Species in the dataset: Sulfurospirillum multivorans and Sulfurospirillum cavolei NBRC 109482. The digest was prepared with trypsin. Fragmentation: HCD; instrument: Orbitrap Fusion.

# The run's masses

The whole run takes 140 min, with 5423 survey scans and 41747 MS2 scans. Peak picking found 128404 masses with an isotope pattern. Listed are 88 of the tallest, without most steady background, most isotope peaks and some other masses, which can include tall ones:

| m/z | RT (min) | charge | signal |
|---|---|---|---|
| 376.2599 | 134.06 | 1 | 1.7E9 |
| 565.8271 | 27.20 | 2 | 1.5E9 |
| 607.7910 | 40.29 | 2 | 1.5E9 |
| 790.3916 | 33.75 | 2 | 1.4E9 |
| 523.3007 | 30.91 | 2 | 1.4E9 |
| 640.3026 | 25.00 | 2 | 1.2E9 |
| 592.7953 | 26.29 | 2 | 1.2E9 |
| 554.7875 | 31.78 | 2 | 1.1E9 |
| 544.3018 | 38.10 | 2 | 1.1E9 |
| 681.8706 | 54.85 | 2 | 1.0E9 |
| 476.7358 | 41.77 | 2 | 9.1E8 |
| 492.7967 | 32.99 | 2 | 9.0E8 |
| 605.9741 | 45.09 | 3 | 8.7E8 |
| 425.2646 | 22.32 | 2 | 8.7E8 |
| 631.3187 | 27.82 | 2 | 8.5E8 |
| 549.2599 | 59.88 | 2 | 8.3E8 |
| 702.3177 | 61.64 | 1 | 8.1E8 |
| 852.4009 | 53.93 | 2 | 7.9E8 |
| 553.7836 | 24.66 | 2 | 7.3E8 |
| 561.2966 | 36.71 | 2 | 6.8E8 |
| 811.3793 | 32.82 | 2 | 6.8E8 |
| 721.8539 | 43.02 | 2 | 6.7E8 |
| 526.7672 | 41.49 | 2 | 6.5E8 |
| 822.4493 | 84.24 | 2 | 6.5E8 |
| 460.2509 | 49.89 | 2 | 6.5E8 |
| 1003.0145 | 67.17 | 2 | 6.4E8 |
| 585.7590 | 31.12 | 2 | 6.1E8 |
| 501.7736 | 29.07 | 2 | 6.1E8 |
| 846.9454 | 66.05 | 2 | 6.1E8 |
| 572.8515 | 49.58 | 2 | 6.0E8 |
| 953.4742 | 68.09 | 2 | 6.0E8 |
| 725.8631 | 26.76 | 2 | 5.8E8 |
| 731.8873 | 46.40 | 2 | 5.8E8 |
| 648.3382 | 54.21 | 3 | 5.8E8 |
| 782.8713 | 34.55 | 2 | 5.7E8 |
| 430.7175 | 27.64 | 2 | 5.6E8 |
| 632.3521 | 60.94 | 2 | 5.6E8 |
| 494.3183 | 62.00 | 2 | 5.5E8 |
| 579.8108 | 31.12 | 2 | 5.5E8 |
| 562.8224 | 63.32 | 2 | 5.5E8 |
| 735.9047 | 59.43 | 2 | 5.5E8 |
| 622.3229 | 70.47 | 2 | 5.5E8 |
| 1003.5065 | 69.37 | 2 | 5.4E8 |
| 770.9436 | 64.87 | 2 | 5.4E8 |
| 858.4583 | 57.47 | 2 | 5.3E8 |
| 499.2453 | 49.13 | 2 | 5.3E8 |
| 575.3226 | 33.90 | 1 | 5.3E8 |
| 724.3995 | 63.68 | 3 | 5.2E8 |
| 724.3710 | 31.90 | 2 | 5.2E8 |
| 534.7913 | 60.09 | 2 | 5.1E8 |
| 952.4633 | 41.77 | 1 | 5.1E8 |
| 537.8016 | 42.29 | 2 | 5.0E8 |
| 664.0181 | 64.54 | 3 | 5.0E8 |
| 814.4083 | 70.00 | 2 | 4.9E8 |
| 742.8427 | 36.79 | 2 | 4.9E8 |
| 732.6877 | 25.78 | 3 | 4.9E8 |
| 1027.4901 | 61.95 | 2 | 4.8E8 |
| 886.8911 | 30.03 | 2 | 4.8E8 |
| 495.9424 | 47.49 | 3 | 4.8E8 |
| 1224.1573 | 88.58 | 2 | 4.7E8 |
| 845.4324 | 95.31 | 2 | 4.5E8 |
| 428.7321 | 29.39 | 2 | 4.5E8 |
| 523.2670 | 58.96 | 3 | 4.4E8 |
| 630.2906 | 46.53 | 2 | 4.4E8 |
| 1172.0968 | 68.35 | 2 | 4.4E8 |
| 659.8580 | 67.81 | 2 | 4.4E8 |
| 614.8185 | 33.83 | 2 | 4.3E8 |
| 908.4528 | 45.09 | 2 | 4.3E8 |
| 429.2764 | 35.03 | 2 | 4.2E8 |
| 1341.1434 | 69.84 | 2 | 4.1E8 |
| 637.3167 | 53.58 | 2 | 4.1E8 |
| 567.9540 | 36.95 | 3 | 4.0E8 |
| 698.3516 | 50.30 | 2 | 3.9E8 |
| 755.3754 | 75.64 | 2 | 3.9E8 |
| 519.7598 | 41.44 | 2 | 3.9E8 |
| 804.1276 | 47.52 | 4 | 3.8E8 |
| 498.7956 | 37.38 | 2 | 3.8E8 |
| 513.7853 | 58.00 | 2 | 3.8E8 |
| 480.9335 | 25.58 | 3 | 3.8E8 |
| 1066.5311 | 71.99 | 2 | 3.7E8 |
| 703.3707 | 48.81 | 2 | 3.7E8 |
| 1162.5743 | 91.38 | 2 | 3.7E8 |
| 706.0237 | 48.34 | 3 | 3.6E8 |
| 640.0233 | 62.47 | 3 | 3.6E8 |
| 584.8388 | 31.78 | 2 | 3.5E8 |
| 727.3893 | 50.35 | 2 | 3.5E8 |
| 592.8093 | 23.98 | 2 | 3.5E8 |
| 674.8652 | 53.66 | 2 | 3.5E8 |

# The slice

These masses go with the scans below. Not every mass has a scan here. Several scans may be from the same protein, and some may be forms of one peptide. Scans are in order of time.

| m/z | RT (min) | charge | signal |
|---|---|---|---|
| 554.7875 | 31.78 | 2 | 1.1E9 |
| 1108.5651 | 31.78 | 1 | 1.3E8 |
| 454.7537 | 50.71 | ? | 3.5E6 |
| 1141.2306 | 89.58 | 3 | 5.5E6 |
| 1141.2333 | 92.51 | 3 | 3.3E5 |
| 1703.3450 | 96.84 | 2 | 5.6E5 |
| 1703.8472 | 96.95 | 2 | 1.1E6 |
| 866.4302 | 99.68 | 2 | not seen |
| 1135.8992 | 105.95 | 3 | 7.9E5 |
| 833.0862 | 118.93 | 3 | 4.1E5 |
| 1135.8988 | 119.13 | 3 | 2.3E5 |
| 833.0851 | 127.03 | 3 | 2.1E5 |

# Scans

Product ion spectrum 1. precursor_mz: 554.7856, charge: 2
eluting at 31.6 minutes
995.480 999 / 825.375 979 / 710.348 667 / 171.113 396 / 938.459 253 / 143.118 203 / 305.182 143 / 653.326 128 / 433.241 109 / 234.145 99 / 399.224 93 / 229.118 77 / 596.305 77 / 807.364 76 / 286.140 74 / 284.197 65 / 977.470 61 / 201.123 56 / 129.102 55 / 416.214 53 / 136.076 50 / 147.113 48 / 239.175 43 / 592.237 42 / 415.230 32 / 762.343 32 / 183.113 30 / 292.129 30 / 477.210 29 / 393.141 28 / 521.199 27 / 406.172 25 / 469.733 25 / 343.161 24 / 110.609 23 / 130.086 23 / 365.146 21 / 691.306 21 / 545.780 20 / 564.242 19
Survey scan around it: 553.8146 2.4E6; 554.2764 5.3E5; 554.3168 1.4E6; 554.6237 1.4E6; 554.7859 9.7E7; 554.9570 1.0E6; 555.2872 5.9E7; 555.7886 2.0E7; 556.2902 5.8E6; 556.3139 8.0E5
Peptide candidates: {"IGLDGGYQASK": "99%"}
What each peak is: 129.10 (y1-H2O); 130.09 (y1-NH3); 136.08 (imm(Y)); 143.12 (a2); 147.11 (y1); 171.11 (b2); 201.12 (int LD-CO); 229.12 (int LD); 234.15 (y2); 284.20 (b3); 286.14 (int GLD); 292.13 (int YQ); 305.18 (y3); 343.16 (int GLDG); 393.14 (int DGGY); 399.22 (b4); 406.17 (int GGYQ); 415.23 (y4-H2O); 416.21 (y4-NH3); 433.24 (y4); 469.73 (y9++); 545.78 (p-H2O++); 596.31 (y5); 653.33 (y6); 710.35 (y7); 807.36 (y8-H2O); 825.38 (y8); 938.46 (y9); 977.47 (y10-H2O); 995.48 (y10)

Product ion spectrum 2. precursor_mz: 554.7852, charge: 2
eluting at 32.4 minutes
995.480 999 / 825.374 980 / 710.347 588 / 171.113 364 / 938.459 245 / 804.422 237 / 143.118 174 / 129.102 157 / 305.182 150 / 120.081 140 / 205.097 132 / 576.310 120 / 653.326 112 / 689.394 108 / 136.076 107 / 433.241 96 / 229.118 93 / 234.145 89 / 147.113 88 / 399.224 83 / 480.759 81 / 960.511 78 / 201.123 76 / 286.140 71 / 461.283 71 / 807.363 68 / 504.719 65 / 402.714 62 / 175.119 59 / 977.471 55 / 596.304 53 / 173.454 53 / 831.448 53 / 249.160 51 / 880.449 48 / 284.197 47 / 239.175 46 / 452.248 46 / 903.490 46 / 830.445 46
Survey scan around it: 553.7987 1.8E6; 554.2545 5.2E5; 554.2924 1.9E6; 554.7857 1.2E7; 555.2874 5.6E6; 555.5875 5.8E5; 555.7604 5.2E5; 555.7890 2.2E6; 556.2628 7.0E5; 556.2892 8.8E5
Same precursor as scan 1. The peaks in common include scan 1's y3, y4, y5, y6, y7, y8, y9 and y10.
Peptide candidates: {"IGLDGGYQASK": "99%"}
What each peak is: 129.10 (y1-H2O); 136.08 (imm(Y)); 143.12 (a2); 147.11 (y1); 171.11 (b2); 201.12 (int LD-CO); 229.12 (int LD); 234.15 (y2); 284.20 (b3); 286.14 (int GLD); 305.18 (y3); 399.22 (b4); 433.24 (y4); 596.30 (y5); 653.33 (y6); 710.35 (y7); 807.36 (y8-H2O); 825.37 (y8); 938.46 (y9); 977.47 (y10-H2O); 995.48 (y10)

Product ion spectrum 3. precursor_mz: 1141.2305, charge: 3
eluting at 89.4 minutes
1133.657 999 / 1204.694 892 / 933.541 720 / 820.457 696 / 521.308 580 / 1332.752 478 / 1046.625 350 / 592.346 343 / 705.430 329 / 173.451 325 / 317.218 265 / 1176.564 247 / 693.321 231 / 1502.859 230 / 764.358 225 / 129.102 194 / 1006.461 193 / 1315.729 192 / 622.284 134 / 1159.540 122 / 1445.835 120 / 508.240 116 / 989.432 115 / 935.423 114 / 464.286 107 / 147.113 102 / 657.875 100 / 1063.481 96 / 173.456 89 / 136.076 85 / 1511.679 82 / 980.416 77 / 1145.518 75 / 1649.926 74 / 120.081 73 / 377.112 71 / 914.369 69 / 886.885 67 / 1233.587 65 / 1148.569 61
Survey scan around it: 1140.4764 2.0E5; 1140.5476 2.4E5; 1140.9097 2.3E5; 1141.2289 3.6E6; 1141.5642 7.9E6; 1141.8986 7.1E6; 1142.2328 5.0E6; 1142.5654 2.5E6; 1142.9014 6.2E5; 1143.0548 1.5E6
Peptide candidates: {"TDKYNAAGNAGIGYDGGM[Oxidation]FGLQASLIDLAGFGLK": "99%"}
What each peak is: 120.08 (imm(F)); 129.10 (y1-H2O); 136.08 (imm(Y)); 147.11 (y1); 317.22 (y3); 377.11 (int DGGM[Oxidation]); 464.29 (y4); 508.24 (b4); 521.31 (y5); 592.35 (y6); 622.28 (b5); 657.88 (y13-H2O++); 693.32 (b6); 705.43 (y7); 764.36 (b7); 820.46 (y8); 886.89 (b18++); 933.54 (y9); 935.42 (b9); 980.42 (b20-NH3++); 989.43 (b10-NH3); 1006.46 (b10); 1046.63 (y10); 1063.48 (b11); 1133.66 (y11); 1148.57 (a12); 1159.54 (b12-NH3); 1176.56 (b12); 1204.69 (y12); 1233.59 (b13); 1315.73 (y13-NH3); 1332.75 (y13); 1445.84 (y14); 1502.86 (y15); 1511.68 (b15); 1649.93 (y16)

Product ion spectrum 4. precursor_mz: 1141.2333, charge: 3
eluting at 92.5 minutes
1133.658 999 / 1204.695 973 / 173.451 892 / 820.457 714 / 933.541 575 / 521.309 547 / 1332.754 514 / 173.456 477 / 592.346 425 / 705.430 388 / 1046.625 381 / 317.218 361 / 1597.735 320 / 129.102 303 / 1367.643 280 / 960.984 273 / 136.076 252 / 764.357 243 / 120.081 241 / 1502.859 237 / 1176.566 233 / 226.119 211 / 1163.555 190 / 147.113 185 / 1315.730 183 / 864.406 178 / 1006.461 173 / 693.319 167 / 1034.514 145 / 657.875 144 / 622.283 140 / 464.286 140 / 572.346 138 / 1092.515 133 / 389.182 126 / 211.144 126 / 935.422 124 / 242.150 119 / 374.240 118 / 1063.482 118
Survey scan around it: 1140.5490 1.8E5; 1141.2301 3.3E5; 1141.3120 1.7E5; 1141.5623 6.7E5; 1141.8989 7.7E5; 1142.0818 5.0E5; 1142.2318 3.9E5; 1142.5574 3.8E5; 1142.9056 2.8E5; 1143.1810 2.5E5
The same precursor as scan 3, but 3 min later. Recurring here: scan 3's y7, y8, y9, y10, y11, y12, y13 and y15.
Peptide candidates: {"TDKYNAAGNAGIGYDGGM[Oxidation]FGLQASLIDLAGFGLK": "99%"}
What each peak is: 120.08 (imm(F)); 129.10 (y1-H2O); 136.08 (imm(Y)); 147.11 (y1); 242.15 (int LQ); 317.22 (y3); 464.29 (y4); 521.31 (y5); 592.35 (y6); 622.28 (b5); 657.88 (y13-H2O++); 693.32 (b6); 705.43 (y7); 764.36 (b7); 820.46 (y8); 933.54 (y9); 935.42 (b9); 1006.46 (b10); 1046.63 (y10); 1063.48 (b11); 1133.66 (y11); 1176.57 (b12); 1204.70 (y12); 1315.73 (y13-NH3); 1332.75 (y13); 1502.86 (y15)

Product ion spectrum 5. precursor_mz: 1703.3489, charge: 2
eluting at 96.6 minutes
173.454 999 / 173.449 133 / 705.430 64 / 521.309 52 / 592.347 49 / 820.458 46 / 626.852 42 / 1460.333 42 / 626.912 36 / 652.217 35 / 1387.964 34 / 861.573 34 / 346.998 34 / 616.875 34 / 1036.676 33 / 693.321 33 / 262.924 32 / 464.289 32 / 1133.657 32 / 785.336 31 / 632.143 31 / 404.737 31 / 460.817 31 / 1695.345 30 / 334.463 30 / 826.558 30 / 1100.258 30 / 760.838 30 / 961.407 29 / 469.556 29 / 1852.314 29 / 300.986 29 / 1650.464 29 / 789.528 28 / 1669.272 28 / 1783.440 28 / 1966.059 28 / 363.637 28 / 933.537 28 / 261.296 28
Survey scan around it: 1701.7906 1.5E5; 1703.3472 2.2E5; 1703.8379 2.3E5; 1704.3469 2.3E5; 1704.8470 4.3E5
Against scan 3, this peptide measures about 15.99 Da lighter. The peaks in common include scan 3's b6, y4, y5, y6, y7, y8, y9 and y11.
Peptide candidates: {"TDKYNAAGNAGIGYDGGMFGLQASLIDLAGFGLK": "60%", "none of these": "40%"}
What each peak is: 464.29 (y4); 521.31 (y5); 592.35 (y6); 693.32 (b6); 705.43 (y7); 820.46 (y8); 933.54 (y9); 1133.66 (y11)

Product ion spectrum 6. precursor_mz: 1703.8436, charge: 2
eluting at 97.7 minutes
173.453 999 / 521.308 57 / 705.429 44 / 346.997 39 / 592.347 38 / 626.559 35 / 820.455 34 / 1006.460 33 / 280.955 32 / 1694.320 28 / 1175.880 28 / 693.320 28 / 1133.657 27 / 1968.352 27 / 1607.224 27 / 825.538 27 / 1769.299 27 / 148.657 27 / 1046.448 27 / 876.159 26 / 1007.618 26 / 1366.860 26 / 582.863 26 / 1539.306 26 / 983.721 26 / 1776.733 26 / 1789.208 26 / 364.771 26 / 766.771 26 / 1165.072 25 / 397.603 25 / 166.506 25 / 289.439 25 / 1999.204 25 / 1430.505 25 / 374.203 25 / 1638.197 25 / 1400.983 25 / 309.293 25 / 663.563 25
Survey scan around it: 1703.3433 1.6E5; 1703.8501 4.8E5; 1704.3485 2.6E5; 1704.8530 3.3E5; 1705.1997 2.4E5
Peptide candidates: {"TDKYNAAGNAGIGYDGGMFGLQASLIDLAGFGLK picked at isotope +1": "60%", "none of these": "40%"}
What each peak is: 521.31 (y5); 592.35 (y6); 693.32 (b6); 705.43 (y7); 820.46 (y8); 1006.46 (b10); 1046.45 (b11-NH3); 1133.66 (y11)

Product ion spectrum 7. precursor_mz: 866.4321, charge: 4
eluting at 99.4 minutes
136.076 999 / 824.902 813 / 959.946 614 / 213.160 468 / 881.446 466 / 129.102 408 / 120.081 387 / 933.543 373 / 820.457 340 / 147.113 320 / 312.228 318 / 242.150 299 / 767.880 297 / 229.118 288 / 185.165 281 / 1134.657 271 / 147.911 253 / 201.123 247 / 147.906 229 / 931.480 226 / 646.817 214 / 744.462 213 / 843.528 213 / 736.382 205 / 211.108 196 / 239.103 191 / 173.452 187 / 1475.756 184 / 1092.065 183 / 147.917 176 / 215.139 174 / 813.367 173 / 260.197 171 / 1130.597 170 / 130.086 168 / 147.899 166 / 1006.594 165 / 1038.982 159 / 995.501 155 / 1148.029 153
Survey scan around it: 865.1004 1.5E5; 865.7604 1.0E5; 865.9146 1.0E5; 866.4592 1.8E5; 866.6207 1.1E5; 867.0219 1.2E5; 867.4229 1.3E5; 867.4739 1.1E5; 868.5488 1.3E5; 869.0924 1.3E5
Peptide candidates: {"TDK[Carbamidomethyl]YNAAGNAGIGYDGGMFGLQASLIDLAGFGLK": "20%", "TDKYNAAGNAGIGYDGGM[Carbamidomethyl]FGLQASLIDLAGFGLK": "5%", "none of these": "75%"}
These differ only in where the modification sits.
What each peak is (best match): 120.08 (imm(F)); 129.10 (y1-H2O); 130.09 (y1-NH3); 136.08 (imm(Y)); 147.11 (y1); 242.15 (int AGI); 260.20 (y2); 813.37 (b16++); 820.46 (y8); 933.54 (y9)

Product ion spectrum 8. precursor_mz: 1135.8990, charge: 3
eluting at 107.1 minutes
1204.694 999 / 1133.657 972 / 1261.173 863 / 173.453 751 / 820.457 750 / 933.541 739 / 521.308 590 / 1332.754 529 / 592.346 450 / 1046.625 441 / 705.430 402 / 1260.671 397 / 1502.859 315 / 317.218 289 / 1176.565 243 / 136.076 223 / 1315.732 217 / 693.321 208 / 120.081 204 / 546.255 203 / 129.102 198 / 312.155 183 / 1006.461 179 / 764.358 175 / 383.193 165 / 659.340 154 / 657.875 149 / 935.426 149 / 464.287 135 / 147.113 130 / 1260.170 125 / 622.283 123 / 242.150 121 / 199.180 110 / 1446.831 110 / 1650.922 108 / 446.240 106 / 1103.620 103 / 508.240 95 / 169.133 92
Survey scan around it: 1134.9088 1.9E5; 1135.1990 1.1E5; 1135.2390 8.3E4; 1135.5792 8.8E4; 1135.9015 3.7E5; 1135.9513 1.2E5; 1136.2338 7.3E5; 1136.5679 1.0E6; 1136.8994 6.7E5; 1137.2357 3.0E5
Relative to scan 3, this peptide measures about 15.99 Da lighter. Shared peaks include that scan's y7, y8, y9, y10, y11, y12, y13 and y15.
Peptide candidates: {"TDKYNAAGNAGIGYDGGMFGLQASLIDLAGFGLK": "99%"}
What each peak is: 120.08 (imm(F)); 129.10 (y1-H2O); 136.08 (imm(Y)); 147.11 (y1); 242.15 (int LQ); 317.22 (y3); 446.24 (int FGLQ); 464.29 (y4); 508.24 (b4); 521.31 (y5); 592.35 (y6); 622.28 (b5); 657.88 (y13-H2O++); 693.32 (b6); 705.43 (y7); 764.36 (b7); 820.46 (y8); 933.54 (y9); 935.43 (b9); 1006.46 (b10); 1046.63 (y10); 1133.66 (y11); 1176.57 (b12); 1204.69 (y12); 1315.73 (y13-NH3); 1332.75 (y13); 1502.86 (y15)

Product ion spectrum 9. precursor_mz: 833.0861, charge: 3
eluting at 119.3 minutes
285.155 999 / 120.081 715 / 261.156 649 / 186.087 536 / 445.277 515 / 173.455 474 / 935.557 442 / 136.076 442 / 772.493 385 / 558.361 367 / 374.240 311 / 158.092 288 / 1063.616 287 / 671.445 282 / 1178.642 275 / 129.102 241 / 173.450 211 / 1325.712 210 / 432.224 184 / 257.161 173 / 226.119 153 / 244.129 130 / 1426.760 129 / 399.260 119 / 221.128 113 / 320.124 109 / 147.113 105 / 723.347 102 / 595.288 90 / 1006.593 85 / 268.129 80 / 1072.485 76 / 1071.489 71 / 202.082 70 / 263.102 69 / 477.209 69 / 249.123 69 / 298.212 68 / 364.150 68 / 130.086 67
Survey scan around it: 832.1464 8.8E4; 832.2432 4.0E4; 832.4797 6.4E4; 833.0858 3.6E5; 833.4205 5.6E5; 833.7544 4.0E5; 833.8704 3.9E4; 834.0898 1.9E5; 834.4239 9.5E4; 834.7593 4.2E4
Peptide candidates: {"NAVFYGASNFTFDGAYTILAINK": "99%"}
What each peak is: 120.08 (imm(F)); 129.10 (y1-H2O); 130.09 (y1-NH3); 136.08 (imm(Y)); 147.11 (y1); 158.09 (a2); 186.09 (b2); 202.08 (int SN); 221.13 (int FT-CO); 244.13 (y2-NH3); 249.12 (int FT); 257.16 (a3); 261.16 (y2); 263.10 (int FD); 268.13 (b3-NH3); 285.16 (b3); 298.21 (int ILA); 320.12 (int FDG); 364.15 (int TFD); 374.24 (y3); 399.26 (int TILA); 432.22 (b4); 445.28 (y4); 558.36 (y5); 595.29 (b5); 671.45 (y6); 723.35 (b7); 772.49 (y7); 935.56 (y8); 1006.59 (y9); 1063.62 (y10); 1071.49 (b10); 1072.49 (b10 13C); 1178.64 (y11); 1325.71 (y12); 1426.76 (y13)

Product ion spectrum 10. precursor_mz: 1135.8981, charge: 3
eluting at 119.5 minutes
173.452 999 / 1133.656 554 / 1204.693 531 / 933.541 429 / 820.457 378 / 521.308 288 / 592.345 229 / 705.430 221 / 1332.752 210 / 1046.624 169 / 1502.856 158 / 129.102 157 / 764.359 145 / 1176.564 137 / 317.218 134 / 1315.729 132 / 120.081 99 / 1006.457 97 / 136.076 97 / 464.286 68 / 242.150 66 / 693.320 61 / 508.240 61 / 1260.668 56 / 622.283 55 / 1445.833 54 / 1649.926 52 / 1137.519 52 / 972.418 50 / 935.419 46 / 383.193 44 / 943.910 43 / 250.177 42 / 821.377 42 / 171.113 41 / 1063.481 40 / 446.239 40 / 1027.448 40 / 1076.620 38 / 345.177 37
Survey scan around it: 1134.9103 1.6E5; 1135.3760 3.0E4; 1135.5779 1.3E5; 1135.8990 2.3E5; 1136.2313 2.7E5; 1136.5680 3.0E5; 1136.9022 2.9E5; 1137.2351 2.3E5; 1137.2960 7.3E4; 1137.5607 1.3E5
The same precursor as scan 8, but 12 min later. Recurring here: that scan's y7, y8, y9, y10, y11, y12, y13 and y15.
Peptide candidates: {"TDKYNAAGNAGIGYDGGMFGLQASLIDLAGFGLK": "99%"}
What each peak is: 120.08 (imm(F)); 129.10 (y1-H2O); 136.08 (imm(Y)); 171.11 (int GI); 242.15 (int LQ); 317.22 (y3); 345.18 (b3); 446.24 (int FGLQ); 464.29 (y4); 508.24 (b4); 521.31 (y5); 592.35 (y6); 622.28 (b5); 693.32 (b6); 705.43 (y7); 764.36 (b7); 820.46 (y8); 821.38 (b8); 933.54 (y9); 935.42 (b9); 943.91 (b19-NH3++); 972.42 (b20-NH3++); 1006.46 (b10); 1046.62 (y10); 1063.48 (b11); 1133.66 (y11); 1176.56 (b12); 1204.69 (y12); 1315.73 (y13-NH3); 1332.75 (y13); 1445.83 (y14); 1502.86 (y15); 1649.93 (y16)

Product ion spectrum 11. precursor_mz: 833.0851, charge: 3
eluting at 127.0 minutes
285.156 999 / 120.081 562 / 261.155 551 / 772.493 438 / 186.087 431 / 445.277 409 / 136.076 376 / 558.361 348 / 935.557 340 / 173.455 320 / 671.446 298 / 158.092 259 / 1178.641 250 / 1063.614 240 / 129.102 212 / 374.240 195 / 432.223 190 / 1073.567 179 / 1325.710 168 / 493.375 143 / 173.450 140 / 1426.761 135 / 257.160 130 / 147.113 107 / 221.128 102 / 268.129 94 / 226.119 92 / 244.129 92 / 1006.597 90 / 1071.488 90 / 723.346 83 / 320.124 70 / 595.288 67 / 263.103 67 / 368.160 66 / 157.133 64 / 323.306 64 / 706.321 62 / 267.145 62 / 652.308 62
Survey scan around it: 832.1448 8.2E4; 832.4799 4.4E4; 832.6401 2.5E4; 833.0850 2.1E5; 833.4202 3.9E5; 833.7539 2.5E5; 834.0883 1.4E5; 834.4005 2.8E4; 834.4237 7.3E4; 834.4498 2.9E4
Same precursor as scan 9, but 8 min later. The peaks in common include scan 9's y6, y7, y8, y9, y10, y11, y12 and y13.
Peptide candidates: {"NAVFYGASNFTFDGAYTILAINK": "99%"}
What each peak is: 120.08 (imm(F)); 129.10 (y1-H2O); 136.08 (imm(Y)); 147.11 (y1); 158.09 (a2); 186.09 (b2); 244.13 (y2-NH3); 257.16 (a3); 261.16 (y2); 263.10 (int FD); 267.15 (b3-H2O); 268.13 (b3-NH3); 285.16 (b3); 320.12 (int FDG); 368.16 (int FYG); 374.24 (y3); 432.22 (b4); 445.28 (y4); 558.36 (y5); 595.29 (b5); 652.31 (b6); 671.45 (y6); 706.32 (b7-NH3); 723.35 (b7); 772.49 (y7); 935.56 (y8); 1006.60 (y9); 1063.61 (y10); 1071.49 (b10); 1178.64 (y11); 1325.71 (y12); 1426.76 (y13)

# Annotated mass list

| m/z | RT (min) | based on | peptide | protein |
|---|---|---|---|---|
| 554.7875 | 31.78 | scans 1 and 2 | IGLDGGYQASK | Outer membrane porin (A0AA86ALN7) |
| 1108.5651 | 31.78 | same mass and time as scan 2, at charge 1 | IGLDGGYQASK | Outer membrane porin (A0AA86ALN7) |
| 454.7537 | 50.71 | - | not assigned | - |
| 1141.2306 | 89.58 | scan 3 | TDKYNAAGNAGIGYDGGM[Oxidation]FGLQASLIDLAGFGLK | Outer membrane porin (A0AA86ALN7) |
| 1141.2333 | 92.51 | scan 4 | TDKYNAAGNAGIGYDGGM[Oxidation]FGLQASLIDLAGFGLK | Outer membrane porin (A0AA86ALN7) |
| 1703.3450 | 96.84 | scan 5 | TDKYNAAGNAGIGYDGGMFGLQASLIDLAGFGLK (uncertain) | Outer membrane porin (A0AA86ALN7), if the peptide is right |
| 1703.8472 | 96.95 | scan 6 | TDKYNAAGNAGIGYDGGMFGLQASLIDLAGFGLK picked at isotope +1 (uncertain) | Outer membrane porin (A0AA86ALN7), if the peptide is right |
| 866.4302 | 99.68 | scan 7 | TDK[Carbamidomethyl]YNAAGNAGIGYDGGMFGLQASLIDLAGFGLK (only a guess) | Outer membrane porin (A0AA86ALN7), if the peptide is right |
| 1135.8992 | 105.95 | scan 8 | TDKYNAAGNAGIGYDGGMFGLQASLIDLAGFGLK | Outer membrane porin (A0AA86ALN7) |
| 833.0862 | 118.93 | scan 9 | NAVFYGASNFTFDGAYTILAINK | Outer membrane porin (A0AA86ALN7) |
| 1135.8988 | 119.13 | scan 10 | TDKYNAAGNAGIGYDGGMFGLQASLIDLAGFGLK | Outer membrane porin (A0AA86ALN7) |
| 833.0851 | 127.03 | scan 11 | NAVFYGASNFTFDGAYTILAINK | Outer membrane porin (A0AA86ALN7) |

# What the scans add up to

- Scans 1, 2, 3, 4, 8, 9, 10 and 11: 3 peptides of Outer membrane porin (SMUL_0627, A0AA86ALN7). These scans cover residues 195-217 and 260-304 of its 442 residues. Scans 5, 6 and 7 may belong here too.